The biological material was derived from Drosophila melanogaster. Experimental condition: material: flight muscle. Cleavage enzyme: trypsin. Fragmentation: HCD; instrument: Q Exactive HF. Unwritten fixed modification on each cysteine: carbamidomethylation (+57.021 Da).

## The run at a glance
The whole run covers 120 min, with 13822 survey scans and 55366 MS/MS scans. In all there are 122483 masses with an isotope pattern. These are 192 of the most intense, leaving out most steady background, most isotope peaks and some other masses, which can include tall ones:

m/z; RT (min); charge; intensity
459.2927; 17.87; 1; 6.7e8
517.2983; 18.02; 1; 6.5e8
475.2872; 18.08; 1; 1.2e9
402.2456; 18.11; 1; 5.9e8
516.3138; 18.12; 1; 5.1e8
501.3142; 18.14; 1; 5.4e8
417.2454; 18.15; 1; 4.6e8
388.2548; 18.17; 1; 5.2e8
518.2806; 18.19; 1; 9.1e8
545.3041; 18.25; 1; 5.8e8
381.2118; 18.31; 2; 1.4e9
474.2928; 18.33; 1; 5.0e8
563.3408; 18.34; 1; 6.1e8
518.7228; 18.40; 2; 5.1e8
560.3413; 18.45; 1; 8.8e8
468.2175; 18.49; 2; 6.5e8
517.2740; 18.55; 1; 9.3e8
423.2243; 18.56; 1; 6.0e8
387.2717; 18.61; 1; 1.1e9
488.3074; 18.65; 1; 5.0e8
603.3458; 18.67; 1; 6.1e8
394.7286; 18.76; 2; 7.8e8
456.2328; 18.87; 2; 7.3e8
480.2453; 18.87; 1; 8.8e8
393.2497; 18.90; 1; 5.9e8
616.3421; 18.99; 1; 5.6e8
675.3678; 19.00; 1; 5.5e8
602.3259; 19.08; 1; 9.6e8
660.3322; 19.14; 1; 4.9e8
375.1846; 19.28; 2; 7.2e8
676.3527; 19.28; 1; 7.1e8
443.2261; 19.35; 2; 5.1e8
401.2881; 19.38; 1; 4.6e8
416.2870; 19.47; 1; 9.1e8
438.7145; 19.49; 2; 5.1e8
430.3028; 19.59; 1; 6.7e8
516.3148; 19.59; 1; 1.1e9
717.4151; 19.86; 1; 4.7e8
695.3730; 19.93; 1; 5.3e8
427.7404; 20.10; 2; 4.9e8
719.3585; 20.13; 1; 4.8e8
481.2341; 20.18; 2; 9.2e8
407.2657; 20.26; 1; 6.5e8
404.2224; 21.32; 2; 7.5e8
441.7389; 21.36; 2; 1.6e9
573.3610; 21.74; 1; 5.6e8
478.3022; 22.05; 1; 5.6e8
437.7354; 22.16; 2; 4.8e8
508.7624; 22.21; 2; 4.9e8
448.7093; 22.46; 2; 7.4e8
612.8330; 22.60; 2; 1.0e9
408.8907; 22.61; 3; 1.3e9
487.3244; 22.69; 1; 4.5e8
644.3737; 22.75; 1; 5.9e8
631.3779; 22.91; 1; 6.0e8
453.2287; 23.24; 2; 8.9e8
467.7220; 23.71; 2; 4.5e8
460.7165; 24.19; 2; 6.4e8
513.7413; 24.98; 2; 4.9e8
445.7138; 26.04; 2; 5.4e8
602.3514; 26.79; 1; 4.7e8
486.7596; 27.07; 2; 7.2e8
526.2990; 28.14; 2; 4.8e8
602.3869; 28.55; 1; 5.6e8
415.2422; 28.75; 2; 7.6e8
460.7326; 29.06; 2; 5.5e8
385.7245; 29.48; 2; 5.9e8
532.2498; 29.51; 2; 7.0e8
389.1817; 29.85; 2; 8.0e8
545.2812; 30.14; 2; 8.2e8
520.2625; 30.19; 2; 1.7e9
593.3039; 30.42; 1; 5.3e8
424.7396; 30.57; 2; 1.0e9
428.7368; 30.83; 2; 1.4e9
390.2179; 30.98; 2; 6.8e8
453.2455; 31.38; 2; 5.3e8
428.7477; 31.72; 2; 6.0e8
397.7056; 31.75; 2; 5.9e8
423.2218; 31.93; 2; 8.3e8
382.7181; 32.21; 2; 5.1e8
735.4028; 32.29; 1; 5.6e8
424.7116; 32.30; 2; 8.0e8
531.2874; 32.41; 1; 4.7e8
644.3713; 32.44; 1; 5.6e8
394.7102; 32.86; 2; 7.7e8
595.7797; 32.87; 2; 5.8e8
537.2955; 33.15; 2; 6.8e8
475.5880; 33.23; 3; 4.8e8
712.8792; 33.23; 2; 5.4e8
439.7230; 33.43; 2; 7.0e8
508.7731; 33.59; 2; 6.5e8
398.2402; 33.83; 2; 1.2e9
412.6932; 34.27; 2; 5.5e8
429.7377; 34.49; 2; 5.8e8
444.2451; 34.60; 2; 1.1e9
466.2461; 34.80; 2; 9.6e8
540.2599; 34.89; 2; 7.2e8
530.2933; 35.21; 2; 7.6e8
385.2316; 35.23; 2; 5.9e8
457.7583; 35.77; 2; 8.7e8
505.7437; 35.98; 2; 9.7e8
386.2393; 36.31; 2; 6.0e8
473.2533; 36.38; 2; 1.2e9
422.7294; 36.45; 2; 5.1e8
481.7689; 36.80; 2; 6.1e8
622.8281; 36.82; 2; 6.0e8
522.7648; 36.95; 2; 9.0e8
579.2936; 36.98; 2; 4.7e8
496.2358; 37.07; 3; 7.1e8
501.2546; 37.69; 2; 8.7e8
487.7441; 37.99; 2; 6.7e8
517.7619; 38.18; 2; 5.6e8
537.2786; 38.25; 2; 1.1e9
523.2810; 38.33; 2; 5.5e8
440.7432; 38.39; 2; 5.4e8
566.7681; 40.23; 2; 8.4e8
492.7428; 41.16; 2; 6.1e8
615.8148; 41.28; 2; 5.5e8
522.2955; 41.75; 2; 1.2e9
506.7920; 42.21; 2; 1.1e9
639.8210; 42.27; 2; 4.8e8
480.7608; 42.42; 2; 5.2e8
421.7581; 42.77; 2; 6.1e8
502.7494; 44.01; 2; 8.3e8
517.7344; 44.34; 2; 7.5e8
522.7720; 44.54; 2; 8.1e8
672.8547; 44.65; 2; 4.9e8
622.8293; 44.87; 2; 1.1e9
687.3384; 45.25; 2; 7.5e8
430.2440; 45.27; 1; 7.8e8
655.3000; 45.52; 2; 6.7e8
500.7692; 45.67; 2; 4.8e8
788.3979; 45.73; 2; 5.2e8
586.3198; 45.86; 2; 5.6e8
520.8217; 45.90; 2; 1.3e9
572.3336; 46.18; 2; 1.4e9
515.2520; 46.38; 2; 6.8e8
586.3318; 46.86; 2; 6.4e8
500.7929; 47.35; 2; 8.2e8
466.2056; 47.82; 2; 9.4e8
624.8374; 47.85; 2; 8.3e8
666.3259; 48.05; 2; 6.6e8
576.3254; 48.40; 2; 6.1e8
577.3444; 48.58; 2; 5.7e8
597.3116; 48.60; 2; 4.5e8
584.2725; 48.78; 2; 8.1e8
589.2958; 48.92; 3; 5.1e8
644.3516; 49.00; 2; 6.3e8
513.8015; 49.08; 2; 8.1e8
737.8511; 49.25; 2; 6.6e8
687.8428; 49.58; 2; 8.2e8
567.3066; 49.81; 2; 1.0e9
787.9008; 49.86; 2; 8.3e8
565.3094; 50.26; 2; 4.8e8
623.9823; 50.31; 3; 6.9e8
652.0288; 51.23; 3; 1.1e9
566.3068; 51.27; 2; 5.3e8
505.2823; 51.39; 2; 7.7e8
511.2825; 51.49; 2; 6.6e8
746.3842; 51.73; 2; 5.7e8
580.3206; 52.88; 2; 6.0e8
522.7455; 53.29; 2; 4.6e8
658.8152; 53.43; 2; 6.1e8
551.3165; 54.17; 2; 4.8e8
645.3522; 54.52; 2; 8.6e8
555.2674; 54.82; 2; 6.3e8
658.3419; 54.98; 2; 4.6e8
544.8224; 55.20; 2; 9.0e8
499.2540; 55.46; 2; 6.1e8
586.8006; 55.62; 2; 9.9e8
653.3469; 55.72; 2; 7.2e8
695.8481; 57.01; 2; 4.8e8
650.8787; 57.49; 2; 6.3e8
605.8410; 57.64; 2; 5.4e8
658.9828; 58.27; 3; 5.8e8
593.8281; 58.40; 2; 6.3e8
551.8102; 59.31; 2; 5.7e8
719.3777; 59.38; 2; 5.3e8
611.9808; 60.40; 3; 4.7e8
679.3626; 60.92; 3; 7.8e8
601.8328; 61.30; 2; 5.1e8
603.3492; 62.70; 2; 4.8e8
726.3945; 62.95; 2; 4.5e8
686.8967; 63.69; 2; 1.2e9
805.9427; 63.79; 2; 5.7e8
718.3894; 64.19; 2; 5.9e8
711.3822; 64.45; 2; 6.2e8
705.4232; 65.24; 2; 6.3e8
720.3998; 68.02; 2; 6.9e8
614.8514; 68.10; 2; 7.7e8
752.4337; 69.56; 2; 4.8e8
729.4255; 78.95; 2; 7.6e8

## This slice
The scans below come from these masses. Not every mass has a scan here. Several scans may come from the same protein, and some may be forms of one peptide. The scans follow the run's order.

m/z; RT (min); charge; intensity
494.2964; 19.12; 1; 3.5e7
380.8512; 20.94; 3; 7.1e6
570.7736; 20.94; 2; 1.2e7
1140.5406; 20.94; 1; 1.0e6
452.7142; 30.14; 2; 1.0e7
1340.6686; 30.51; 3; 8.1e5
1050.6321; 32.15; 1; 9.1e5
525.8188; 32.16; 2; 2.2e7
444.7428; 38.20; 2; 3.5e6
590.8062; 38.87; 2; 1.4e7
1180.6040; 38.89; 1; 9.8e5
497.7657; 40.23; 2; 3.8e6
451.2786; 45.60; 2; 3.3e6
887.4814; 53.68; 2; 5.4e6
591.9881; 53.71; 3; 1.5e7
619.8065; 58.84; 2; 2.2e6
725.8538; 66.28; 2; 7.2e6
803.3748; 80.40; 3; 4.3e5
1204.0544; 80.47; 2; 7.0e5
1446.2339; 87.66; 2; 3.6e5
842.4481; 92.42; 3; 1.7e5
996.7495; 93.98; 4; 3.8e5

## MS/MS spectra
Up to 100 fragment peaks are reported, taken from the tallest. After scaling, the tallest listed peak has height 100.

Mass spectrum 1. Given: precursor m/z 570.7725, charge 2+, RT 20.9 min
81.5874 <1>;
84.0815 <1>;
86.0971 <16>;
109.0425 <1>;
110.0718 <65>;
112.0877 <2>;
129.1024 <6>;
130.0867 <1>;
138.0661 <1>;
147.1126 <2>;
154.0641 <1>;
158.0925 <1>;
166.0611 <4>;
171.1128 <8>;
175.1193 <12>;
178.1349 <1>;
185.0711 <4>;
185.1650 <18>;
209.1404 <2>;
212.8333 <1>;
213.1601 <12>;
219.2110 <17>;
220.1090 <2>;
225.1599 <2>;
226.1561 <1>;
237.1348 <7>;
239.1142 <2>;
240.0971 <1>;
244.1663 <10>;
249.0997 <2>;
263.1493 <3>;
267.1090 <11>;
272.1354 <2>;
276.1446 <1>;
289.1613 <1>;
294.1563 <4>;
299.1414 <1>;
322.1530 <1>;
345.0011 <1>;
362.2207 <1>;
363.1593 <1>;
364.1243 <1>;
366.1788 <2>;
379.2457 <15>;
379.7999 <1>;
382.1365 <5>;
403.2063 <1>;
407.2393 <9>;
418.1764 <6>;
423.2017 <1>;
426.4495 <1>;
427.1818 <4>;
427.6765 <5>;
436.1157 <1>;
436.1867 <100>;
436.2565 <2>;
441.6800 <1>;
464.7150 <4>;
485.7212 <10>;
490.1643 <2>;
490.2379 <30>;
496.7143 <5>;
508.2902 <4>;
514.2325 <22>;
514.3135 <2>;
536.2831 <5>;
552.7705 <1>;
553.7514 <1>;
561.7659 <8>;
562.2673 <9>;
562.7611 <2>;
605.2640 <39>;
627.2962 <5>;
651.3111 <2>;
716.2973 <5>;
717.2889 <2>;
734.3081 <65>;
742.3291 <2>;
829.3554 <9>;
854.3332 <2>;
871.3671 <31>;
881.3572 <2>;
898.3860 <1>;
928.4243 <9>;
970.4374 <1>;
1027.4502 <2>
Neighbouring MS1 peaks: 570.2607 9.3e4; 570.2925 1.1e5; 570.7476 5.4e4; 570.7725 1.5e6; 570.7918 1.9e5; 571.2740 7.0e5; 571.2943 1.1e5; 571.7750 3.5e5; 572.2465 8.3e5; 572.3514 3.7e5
Peptide call: LGVHEDSNNR
Confidence: confident
Peaks accounted for:
y1	175.12
y2	289.16
y3	403.21
y4	490.24
y5	605.26
y6	734.31
y7	871.37
y7^2	436.19
y8	970.44
y8^2	485.72
y9	1027.45
y9^2	514.23
b2	171.11
b4	407.24
b5	536.28
b6	651.31
y1-NH3	158.09
y2-NH3	272.14
y6-H2O	716.30
y7-NH3	854.33
y7-H2O^2	427.18
y7-NH3^2	427.68
a4	379.25
a5	508.29
precursor-H2O^2	561.77
int VH-CO	209.14
int VH	237.13
int HE-CO	239.11
int HE-H2O	249.10
int HE	267.11
int GVH	294.16
int HED-H2O	364.12
int VHE	366.18
int HED	382.14
int GVHE	423.20
imm. L/I	86.10
imm. H	110.07
imm. R-NH3	112.09
precursor-H2O^2 isotope	562.27

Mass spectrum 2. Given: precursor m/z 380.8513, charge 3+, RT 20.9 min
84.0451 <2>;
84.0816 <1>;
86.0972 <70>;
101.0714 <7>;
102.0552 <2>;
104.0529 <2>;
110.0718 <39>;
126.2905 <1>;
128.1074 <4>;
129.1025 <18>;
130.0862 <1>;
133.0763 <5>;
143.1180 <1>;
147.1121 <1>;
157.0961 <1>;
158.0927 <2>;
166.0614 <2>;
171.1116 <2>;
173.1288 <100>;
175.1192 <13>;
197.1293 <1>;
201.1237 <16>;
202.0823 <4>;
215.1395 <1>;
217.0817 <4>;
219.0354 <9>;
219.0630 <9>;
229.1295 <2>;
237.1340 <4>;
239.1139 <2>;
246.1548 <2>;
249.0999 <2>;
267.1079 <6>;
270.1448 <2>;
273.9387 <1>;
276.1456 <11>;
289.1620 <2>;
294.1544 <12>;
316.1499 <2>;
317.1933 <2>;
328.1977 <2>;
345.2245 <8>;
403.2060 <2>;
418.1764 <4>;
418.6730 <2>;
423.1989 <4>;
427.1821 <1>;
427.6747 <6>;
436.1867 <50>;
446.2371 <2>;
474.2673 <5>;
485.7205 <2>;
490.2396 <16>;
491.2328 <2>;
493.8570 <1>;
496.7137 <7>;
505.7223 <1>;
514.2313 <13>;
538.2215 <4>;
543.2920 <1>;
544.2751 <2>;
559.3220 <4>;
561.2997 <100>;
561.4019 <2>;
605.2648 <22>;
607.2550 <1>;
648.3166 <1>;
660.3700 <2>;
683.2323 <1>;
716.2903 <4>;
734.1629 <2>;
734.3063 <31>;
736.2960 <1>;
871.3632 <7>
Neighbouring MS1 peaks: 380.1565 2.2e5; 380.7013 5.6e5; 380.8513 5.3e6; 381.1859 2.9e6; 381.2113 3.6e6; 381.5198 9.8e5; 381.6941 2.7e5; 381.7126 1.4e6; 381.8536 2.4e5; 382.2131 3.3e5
Same neutral mass as scan 1, at another charge and at about the same time. Shared peaks include scan 1's y3, y4, y5, y6, y7, y7^2, y8^2 and y9^2.
Peptide call: LGVHEDSNNR
Confidence: confident
Peaks accounted for:
y1	175.12
y2	289.16
y3	403.21
y4	490.24
y5	605.26
y6	734.31
y7	871.36
y7^2	436.19
y8^2	485.72
y9^2	514.23
b2	171.11
y1-NH3	158.09
y6-H2O	716.29
y7-H2O^2	427.18
y7-NH3^2	427.67
y9-NH3^2	505.72
a2	143.12
int GV-CO	129.10
int GV	157.10
int SN	202.08
int VH	237.13
int HE-CO	239.11
int HE-H2O	249.10
int HE	267.11
int GVH	294.15
int GVHE	423.20
imm. E-H2O	84.05
imm. L/I	86.10
imm. E	102.06
imm. H	110.07

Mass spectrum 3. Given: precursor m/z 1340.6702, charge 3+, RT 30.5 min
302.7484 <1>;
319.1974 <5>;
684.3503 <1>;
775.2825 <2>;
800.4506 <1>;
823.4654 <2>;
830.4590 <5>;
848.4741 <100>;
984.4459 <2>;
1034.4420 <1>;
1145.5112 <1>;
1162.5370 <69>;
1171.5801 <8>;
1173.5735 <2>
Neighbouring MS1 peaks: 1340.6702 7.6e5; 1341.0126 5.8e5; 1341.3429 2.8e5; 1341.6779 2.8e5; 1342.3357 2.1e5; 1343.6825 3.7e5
Peptide call: no peptide assigned

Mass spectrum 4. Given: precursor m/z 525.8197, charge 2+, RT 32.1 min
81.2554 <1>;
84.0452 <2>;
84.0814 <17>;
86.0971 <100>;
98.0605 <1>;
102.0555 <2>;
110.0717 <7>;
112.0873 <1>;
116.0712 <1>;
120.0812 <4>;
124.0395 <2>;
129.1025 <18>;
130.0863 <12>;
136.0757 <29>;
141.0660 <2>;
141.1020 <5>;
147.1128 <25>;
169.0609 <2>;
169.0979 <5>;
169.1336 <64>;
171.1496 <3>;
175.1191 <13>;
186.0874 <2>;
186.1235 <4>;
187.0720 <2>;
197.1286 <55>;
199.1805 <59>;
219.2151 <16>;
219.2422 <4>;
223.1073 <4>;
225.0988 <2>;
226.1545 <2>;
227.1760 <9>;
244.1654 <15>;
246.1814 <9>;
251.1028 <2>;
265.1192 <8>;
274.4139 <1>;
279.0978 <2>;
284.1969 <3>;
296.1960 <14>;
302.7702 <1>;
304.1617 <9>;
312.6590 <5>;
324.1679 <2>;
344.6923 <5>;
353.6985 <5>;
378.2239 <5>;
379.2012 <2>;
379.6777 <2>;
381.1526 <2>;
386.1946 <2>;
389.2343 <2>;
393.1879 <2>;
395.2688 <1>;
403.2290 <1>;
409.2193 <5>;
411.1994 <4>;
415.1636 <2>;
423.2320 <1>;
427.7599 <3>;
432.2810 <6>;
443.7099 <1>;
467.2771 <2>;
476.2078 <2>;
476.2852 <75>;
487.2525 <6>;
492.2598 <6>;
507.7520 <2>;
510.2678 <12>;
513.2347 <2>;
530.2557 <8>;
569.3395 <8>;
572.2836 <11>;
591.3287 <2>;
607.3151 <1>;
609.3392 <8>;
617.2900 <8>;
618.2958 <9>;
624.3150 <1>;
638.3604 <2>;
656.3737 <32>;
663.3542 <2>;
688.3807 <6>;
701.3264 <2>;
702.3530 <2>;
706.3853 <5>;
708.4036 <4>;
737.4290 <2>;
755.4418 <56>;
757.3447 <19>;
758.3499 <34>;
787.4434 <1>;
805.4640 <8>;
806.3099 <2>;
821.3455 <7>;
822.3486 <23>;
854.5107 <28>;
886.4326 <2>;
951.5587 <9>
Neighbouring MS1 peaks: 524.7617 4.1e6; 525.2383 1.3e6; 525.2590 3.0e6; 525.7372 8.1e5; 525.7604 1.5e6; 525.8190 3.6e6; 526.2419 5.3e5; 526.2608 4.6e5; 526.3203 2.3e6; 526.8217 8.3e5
Peptide call: VPVVSHSVVK
Confidence: confident
Peaks accounted for:
y1	147.11
y2	246.18
y4	432.28
y5	569.34
y6	656.37
y7	755.44
y7^2	378.22
y8	854.51
y8^2	427.76
y9	951.56
y9^2	476.29
b2	197.13
b3	296.20
b4	395.27
b7	706.39
b7^2	353.70
b8	805.46
b8^2	403.23
y1-H2O	129.10
y1-NH3	130.09
y6-H2O	638.36
y7-H2O	737.43
y9-H2O^2	467.28
b7-H2O	688.38
b7-H2O^2	344.69
b8-H2O	787.44
a2	169.13
int SH	225.10
int VSH	324.17
int VSHS	411.20
int VVSH	423.23
imm. K-NH3	84.08
imm. H	110.07
Probably co-isolated: LIGM[Oxidation]SPEER, charge 2, m/z 524.26; its peaks: y1 175.12, b2 227.18, b3 284.20, y2 304.16, y4 530.26, y5 617.29, y7 821.35

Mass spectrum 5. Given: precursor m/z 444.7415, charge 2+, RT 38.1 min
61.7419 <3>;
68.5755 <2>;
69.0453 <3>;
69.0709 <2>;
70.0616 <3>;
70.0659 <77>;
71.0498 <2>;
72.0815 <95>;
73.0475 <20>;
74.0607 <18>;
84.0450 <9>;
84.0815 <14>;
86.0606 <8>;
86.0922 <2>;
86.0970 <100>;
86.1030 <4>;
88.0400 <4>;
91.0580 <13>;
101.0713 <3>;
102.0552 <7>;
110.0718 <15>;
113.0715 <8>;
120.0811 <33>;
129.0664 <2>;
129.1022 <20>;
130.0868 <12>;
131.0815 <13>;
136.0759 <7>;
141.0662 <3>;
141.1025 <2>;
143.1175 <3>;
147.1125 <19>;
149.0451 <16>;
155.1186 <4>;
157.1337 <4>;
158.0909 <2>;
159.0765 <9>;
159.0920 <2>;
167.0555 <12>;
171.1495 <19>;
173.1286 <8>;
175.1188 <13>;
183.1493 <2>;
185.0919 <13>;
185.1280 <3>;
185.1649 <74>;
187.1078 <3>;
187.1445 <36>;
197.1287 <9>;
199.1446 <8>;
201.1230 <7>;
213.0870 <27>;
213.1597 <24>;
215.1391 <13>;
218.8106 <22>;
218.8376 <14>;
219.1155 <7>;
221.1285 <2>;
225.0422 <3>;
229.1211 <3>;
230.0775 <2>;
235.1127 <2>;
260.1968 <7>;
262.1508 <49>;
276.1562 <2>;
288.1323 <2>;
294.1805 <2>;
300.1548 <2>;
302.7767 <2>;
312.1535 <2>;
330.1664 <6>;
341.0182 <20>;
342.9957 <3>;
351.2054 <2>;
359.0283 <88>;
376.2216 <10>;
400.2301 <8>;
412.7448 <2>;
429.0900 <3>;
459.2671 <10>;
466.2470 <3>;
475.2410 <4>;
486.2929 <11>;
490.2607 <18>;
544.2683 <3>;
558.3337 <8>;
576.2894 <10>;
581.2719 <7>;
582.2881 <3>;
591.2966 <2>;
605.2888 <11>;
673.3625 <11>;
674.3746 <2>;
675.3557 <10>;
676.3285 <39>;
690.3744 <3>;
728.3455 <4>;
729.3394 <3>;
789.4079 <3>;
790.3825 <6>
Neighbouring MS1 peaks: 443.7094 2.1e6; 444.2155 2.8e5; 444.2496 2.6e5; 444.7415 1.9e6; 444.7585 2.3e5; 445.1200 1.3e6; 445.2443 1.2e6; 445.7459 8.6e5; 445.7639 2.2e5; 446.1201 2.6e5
Peptide call: VLADLDSR
Confidence: confident
Peaks accounted for:
y1	175.12
y2	262.15
y4	490.26
y5	605.29
y6	676.33
y7	789.41
b2	213.16
y1-NH3	158.09
a2	185.16
int LAD	300.15
imm. V	72.08
imm. L/I	86.10
imm. D	88.04

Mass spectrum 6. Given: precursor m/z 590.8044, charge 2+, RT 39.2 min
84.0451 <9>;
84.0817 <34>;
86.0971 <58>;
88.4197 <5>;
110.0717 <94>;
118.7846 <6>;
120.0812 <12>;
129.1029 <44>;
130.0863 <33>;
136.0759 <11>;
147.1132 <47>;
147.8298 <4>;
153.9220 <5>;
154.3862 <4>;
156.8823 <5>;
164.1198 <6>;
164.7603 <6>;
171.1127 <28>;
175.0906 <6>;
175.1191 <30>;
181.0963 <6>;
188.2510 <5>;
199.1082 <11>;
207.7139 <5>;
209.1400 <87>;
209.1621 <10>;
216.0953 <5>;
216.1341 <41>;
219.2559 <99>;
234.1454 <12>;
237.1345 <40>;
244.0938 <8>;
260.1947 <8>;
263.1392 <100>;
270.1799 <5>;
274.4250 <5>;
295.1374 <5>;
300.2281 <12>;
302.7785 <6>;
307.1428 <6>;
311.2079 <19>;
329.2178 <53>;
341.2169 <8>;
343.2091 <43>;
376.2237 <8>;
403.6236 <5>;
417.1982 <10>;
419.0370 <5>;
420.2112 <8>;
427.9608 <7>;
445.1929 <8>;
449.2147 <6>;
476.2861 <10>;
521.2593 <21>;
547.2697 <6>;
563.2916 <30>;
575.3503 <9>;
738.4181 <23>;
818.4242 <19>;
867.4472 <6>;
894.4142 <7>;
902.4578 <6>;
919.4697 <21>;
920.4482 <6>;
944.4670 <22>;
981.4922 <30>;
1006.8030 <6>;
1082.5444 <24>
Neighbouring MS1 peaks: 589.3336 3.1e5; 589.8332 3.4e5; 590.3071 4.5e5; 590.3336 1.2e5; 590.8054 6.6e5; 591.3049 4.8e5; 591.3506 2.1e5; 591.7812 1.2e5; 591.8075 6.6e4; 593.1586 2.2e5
Peptide call: HVYFITGESK
Confidence: confident
Peaks accounted for:
y1	147.11
y2	234.15
y4	420.21
y5	521.26
y8	944.47
b2	237.13
b4	547.27
b7	818.42
y1-H2O	129.10
y1-NH3	130.09
y2-H2O	216.13
a2	209.14
imm. E-H2O	84.05
imm. K-NH3	84.08
imm. L/I	86.10
imm. H	110.07
imm. F	120.08
imm. Y	136.08

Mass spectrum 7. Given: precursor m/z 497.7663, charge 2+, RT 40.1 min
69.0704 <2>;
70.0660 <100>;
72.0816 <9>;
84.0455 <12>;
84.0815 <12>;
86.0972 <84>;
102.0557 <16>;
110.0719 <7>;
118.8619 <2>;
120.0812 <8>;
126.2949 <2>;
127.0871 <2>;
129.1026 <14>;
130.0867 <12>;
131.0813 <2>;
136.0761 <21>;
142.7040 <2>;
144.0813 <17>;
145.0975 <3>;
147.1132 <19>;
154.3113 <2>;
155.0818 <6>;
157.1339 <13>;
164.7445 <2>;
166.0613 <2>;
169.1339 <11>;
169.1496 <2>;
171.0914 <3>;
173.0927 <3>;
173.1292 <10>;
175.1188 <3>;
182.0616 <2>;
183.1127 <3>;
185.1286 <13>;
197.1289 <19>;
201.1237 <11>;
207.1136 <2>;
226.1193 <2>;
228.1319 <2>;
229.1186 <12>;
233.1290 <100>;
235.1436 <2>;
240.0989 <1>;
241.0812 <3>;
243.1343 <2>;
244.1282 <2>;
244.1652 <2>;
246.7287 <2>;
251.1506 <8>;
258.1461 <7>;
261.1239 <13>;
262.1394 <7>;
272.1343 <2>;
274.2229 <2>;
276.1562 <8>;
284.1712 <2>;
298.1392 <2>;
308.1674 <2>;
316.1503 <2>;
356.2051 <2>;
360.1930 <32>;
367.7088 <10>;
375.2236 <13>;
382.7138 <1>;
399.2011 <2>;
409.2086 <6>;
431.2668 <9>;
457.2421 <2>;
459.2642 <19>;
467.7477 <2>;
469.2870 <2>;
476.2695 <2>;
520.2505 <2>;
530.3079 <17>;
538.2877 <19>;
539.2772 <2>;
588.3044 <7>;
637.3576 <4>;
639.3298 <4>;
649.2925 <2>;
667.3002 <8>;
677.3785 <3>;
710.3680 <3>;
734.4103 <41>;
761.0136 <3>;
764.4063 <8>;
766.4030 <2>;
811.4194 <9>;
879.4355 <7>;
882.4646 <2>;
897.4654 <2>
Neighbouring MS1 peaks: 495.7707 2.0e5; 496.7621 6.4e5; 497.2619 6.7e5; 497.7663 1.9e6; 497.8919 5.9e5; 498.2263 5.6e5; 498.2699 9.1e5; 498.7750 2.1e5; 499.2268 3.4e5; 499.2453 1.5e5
Peptide call: PYPVYVEK
Confidence: confident
Peaks accounted for:
y1	147.11
y2	276.16
y3	375.22
y4	538.29
y5	637.36
y6	734.41
y6^2	367.71
y7	897.47
b2	261.12
b4	457.24
y1-H2O	129.10
y1-NH3	130.09
y2-H2O	258.15
a2	233.13
int PV-CO	169.13
int PV	197.13
int VE-CO	201.12
int VE	229.12
int YPV	360.19
int PVYV	459.26
int PVYVE	588.30
imm. P	70.07
imm. V	72.08
imm. E-H2O	84.05
imm. K-NH3	84.08
imm. E	102.06
imm. Y	136.08

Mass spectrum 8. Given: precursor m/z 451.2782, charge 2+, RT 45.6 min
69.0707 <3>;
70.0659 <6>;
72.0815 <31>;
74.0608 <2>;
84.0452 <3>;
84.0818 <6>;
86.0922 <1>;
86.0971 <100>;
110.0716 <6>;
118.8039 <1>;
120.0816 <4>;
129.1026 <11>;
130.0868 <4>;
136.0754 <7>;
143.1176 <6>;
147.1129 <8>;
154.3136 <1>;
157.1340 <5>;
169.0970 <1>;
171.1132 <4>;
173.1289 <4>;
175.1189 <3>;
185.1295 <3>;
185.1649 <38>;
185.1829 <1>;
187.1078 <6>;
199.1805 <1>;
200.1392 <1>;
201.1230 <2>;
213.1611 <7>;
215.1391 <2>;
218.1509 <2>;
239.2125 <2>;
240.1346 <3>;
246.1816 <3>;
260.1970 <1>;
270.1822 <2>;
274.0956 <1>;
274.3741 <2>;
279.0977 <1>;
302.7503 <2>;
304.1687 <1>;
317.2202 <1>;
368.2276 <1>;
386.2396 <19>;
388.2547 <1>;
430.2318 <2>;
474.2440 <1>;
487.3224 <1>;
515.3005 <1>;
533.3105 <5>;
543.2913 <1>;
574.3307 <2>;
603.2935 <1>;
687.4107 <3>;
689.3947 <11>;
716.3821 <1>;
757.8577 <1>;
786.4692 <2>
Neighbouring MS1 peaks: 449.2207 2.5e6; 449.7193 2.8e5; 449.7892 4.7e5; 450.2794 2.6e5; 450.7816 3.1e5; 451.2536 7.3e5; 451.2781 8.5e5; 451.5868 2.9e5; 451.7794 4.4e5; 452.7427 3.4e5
Peptide call: VIGVFPAAK
Confidence: confident
Peaks accounted for:
y1	147.11
y2	218.15
y4	386.24
y5	533.31
y7	689.39
b2	213.16
b3	270.18
y1-H2O	129.10
y1-NH3	130.09
y2-H2O	200.14
y2-NH3	201.12
y4-H2O	368.23
a2	185.16
int IG-CO	143.12
int PA	169.10
int IG	171.11
int PAA	240.13
int GVF	304.17
imm. P	70.07
imm. V	72.08
imm. K-NH3	84.08
imm. L/I	86.10
imm. F	120.08

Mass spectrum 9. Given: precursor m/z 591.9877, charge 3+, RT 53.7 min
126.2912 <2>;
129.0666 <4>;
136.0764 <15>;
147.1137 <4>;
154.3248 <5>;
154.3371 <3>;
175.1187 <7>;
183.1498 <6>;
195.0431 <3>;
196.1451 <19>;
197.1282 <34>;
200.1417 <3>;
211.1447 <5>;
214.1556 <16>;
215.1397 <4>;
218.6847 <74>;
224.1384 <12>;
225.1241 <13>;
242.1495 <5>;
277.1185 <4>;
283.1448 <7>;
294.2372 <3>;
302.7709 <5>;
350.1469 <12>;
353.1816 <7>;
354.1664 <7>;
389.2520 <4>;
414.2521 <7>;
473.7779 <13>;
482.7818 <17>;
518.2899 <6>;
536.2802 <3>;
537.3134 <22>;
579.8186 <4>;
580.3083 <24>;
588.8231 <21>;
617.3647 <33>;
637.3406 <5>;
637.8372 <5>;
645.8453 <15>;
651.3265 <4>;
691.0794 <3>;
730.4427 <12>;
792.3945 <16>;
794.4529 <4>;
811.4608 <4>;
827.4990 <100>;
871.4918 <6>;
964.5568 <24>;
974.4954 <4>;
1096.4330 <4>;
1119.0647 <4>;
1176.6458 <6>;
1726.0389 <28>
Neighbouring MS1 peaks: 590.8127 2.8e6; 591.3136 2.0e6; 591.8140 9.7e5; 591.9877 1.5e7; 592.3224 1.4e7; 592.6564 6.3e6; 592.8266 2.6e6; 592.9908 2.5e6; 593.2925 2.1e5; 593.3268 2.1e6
Peptide call: QLEINPDHPIVETLR
Confidence: confident
Peaks accounted for:
y1	175.12
y3	389.25
y4	518.29
y5	617.36
y6	730.44
y7	827.50
y7^2	414.25
y8	964.56
y8^2	482.78
y10	1176.65
y10^2	588.82
y11^2	645.85
b2	242.15
y8-H2O^2	473.78
y10-H2O^2	579.82
b2-H2O	224.14
b2-NH3	225.12
b3-H2O	353.18
b3-NH3	354.17
b5-H2O	580.31
b7-H2O	792.39
a2	214.16
int PI-CO	183.15
int TL-H2O	197.13
int PI	211.14
int TL	215.14
int PDH	350.15

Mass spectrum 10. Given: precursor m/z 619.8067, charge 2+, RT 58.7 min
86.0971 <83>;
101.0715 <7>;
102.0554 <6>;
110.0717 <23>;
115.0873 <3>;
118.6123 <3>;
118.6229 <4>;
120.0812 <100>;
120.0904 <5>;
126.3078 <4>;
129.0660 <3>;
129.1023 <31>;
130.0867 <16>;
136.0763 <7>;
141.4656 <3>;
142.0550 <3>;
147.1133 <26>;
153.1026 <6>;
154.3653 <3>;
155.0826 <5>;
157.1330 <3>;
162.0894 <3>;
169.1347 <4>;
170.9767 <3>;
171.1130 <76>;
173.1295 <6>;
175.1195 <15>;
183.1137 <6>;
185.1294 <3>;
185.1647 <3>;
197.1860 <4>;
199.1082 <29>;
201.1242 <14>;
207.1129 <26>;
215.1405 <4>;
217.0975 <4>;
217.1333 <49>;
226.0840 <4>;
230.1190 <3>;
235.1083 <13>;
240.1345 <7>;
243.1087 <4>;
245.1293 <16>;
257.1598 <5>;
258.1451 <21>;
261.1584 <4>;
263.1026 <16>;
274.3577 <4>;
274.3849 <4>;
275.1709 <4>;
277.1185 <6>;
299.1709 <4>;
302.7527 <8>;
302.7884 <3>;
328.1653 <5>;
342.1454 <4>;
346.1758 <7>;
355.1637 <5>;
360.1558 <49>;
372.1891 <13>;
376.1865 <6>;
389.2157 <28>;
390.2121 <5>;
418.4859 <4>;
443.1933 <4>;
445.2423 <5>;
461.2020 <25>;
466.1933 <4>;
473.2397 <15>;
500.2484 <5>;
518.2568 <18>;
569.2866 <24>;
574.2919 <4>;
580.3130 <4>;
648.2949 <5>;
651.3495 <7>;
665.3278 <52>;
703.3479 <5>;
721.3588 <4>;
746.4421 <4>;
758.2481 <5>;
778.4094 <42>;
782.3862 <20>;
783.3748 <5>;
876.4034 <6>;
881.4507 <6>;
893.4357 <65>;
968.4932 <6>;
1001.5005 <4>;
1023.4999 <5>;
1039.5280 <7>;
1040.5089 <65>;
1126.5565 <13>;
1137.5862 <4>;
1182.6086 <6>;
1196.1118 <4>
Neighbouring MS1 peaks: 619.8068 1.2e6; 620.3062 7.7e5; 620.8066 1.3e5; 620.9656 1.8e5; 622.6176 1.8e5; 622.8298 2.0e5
Peptide call: TPFDLFENQK
Confidence: confident
Peaks accounted for:
y1	147.11
y2	275.17
y3	389.22
y4	518.26
y5	665.33
y6	778.41
y7	893.44
y8	1040.51
y9^2	569.29
b2	199.11
b3	346.18
b4	461.20
b5	574.29
b6	721.36
y1-H2O	129.10
y1-NH3	130.09
y2-H2O	257.16
y2-NH3	258.15
y3-NH3	372.19
y4-H2O	500.25
y5-NH3	648.29
y7-NH3	876.40
b3-H2O	328.17
b4-H2O	443.19
b6-H2O	703.35
a2	171.11
int PF-CO	217.13
int FD-CO	235.11
int NQ	243.11
int PF	245.13
int LF	261.16
int FD	263.10
int FE	277.12
int PFD	360.16
int FDL	376.19
int PFDL	473.24
imm. L/I	86.10
imm. Q	101.07
imm. E	102.06
imm. F	120.08

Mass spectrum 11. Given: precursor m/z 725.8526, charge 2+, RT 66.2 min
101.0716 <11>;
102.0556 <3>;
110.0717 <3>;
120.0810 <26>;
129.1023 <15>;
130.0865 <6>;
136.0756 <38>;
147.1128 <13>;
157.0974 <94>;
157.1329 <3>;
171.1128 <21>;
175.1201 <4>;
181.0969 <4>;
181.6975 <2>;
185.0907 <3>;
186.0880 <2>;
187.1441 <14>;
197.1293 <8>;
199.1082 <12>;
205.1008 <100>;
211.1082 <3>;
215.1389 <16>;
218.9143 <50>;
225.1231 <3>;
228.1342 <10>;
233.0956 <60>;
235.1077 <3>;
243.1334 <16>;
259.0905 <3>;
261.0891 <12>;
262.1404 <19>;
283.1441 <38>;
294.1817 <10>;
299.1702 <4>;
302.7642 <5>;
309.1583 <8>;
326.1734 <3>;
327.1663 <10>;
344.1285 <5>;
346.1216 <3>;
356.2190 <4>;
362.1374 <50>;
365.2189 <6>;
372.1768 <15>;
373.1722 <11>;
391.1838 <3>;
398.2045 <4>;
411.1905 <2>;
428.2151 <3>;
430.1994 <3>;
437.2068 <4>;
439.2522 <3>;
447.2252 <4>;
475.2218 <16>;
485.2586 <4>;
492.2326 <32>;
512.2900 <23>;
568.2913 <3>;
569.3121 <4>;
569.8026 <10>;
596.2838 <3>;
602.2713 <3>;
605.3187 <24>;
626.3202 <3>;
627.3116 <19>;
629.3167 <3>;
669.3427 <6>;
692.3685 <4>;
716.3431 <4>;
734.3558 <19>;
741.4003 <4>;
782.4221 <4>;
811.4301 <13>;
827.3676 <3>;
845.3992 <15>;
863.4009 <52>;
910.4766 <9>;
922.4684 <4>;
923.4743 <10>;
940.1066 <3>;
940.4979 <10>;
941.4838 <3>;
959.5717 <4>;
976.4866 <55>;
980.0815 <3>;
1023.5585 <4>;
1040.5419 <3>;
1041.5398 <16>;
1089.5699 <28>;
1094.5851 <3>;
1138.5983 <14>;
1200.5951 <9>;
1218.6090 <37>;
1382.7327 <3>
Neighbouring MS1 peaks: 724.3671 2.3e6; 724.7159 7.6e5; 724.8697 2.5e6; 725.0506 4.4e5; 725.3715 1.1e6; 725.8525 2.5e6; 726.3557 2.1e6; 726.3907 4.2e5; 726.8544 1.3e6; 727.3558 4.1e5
Peptide call: TMELIEELTEDK
Confidence: confident
Peaks accounted for:
y1	147.11
y2	262.14
y3	391.18
y4	492.23
y5	605.32
y6	734.36
y7	863.40
y8	976.49
y9	1089.57
y10	1218.61
b2	233.10
b3	362.14
b4	475.22
y1-H2O	129.10
y1-NH3	130.09
y3-H2O	373.17
y6-H2O	716.34
y7-H2O	845.40
y10-H2O	1200.60
b3-H2O	344.13
a2	205.10
a4	447.23
int LT-CO	187.14
int LT-H2O	197.13
int LT	215.14
int EL-H2O	225.12
int EL	243.13
int EE	259.09
int ME	261.09
int ELI	356.22
int IEE	372.18
int ELIE	485.26
imm. E	102.06

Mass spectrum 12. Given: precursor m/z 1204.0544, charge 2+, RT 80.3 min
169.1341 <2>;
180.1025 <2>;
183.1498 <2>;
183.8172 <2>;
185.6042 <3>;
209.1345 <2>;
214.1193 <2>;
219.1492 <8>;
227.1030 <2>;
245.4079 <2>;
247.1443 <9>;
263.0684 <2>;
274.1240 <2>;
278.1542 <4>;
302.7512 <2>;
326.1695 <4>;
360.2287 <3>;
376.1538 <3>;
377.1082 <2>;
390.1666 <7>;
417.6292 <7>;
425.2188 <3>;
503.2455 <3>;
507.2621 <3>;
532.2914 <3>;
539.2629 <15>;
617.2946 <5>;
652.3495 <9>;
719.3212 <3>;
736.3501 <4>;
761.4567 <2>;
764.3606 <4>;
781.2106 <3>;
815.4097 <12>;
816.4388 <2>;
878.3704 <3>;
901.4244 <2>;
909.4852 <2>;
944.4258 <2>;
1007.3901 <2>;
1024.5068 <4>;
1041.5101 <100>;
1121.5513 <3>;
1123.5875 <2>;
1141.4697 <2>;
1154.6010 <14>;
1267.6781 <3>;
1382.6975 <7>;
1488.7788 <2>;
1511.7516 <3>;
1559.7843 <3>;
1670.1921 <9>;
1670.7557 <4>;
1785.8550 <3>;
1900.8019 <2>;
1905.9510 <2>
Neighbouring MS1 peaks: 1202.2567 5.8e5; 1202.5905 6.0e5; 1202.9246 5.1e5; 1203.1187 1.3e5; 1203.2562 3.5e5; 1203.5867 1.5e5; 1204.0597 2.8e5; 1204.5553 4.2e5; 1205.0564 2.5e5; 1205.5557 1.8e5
Peptide call: VFIM[Oxidation]DNCEDLIPEYLNFMK
Confidence: confident
Peaks accounted for:
y2	278.15
y3	425.22
y4	539.26
y5	652.35
y6	815.41
y8	1041.51
y9	1154.60
y10	1267.68
y11	1382.70
y12	1511.75
b2	247.14
b3	360.23
b4	507.26
b6-NH3	719.32
b7-H2O	878.37
b8-H2O	1007.39
a2	219.15
int PE	227.10
int M[Oxidation]D	263.07
int IM[Oxidation]D	376.15
int PEY	390.17
int PEYLN	617.29
int PEYLNF	764.36

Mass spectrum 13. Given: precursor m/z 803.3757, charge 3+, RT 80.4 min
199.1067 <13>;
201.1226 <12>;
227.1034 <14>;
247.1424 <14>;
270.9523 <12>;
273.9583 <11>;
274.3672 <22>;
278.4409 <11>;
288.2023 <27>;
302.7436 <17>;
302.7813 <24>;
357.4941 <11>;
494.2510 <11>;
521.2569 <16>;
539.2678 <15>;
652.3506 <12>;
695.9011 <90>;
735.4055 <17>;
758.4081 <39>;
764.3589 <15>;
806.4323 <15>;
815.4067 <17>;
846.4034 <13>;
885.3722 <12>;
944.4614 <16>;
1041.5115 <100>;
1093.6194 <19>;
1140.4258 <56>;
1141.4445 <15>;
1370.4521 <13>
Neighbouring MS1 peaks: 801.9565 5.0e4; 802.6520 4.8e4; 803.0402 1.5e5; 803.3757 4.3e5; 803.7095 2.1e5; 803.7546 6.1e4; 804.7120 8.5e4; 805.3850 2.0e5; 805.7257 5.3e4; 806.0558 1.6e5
Peptide call: VFIM[Oxidation]DNCEDLIPEYLNFMK with an M+1 precursor
Confidence: fairly confident
Peaks accounted for:
y4	539.27
y5	652.35
y6	815.41
y7	944.46
y8	1041.51
y8^2	521.26
b2	247.14
b9	1140.43
int PEYLNF	764.36

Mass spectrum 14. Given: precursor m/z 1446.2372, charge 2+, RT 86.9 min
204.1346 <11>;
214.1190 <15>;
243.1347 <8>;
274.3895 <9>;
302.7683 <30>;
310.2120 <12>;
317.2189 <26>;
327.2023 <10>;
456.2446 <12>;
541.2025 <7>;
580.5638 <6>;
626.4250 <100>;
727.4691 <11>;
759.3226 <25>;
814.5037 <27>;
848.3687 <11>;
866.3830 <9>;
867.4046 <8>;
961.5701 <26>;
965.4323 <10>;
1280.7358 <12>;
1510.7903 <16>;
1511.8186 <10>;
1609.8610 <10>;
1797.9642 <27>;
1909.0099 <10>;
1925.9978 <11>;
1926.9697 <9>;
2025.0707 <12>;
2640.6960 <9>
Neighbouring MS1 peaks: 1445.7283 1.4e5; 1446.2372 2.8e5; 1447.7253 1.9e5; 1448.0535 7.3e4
Peptide call: none found

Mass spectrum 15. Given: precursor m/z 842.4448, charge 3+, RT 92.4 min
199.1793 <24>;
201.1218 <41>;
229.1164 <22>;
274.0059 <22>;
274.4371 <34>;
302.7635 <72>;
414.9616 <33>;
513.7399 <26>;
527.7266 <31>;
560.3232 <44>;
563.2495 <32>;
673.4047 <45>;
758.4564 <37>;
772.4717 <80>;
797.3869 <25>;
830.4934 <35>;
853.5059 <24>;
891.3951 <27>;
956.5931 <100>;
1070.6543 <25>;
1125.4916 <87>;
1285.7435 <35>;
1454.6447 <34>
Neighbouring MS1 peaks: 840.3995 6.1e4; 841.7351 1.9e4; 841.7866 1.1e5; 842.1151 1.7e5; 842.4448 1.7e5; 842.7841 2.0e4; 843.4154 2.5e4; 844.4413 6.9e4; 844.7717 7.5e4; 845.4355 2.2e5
Peptide call: EAHPPTSGNYALTDIIAVLNWIK with an M+2 precursor
Confidence: fairly confident
Peaks accounted for:
y4	560.32
y5	673.40
y6	772.47
y8	956.59
y11	1285.74
b9	891.40
b10^2	527.73
b11	1125.49
b11^2	563.25
b14	1454.64
int DI-CO	201.12
int DI	229.12

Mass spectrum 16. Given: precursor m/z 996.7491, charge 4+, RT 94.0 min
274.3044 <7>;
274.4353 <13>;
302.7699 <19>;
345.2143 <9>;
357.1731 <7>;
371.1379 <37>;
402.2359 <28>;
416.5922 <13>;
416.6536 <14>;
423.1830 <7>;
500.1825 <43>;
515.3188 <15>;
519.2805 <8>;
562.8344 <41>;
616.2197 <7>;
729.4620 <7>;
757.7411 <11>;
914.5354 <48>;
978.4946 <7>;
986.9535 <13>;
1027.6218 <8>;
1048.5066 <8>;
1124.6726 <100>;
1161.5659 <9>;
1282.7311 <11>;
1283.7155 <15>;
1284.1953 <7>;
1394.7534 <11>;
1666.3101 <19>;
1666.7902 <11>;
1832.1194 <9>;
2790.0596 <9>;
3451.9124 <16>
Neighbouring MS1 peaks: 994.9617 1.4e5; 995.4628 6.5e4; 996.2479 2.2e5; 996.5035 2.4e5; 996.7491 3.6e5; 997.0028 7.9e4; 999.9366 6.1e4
Peptide call: none found

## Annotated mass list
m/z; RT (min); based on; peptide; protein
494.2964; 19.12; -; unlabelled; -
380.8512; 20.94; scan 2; LGVHEDSNNR; Hsp83
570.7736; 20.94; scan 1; LGVHEDSNNR; Hsp83
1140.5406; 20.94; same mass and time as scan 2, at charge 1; LGVHEDSNNR; Hsp83
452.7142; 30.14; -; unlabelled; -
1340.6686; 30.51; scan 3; unlabelled; -
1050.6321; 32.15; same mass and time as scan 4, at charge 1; VPVVSHSVVK; Vajk3
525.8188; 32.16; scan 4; VPVVSHSVVK; Vajk3
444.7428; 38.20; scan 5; VLADLDSR; CG13601
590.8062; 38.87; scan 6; HVYFITGESK; Hsp83
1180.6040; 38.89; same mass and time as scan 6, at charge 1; HVYFITGESK; Hsp83
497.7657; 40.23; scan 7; PYPVYVEK; Vajk3
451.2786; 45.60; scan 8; VIGVFPAAK; CG13601
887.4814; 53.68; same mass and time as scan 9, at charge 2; QLEINPDHPIVETLR; Hsp83
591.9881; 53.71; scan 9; QLEINPDHPIVETLR; Hsp83
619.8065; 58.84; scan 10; TPFDLFENQK; Hsp83
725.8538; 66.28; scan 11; TMELIEELTEDK; Hsp83
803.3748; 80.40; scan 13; VFIM[Oxidation]DNCEDLIPEYLNFMK with an M+1 precursor; Hsp83
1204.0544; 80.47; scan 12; VFIM[Oxidation]DNCEDLIPEYLNFMK; Hsp83
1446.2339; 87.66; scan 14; unlabelled; -
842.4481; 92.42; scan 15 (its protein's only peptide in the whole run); EAHPPTSGNYALTDIIAVLNWIK with an M+2 precursor; Nrt (rests on one peptide)
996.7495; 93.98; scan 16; unlabelled; -

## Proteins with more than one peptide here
- Scans 1, 2, 6, 9, 10, 11, 12 and 13: 6 peptides of Heat shock protein 83 (Hsp83, P02828). These scans cover residues 332-341, 353-371, 405-416, 432-441, 475-484 and 618-632 of its 717 residues.
- Scans 4 and 7: 2 peptides of HL02234p (Vajk3, Q9V3Z9). These scans cover residues 211-218 and 238-247 of its 277 residues.
- Scans 5 and 8: 2 peptides of Putative OPA3-like protein CG13603 (CG13601, Q9VCG3). These scans cover residues 2-10 and 147-154 of its 255 residues.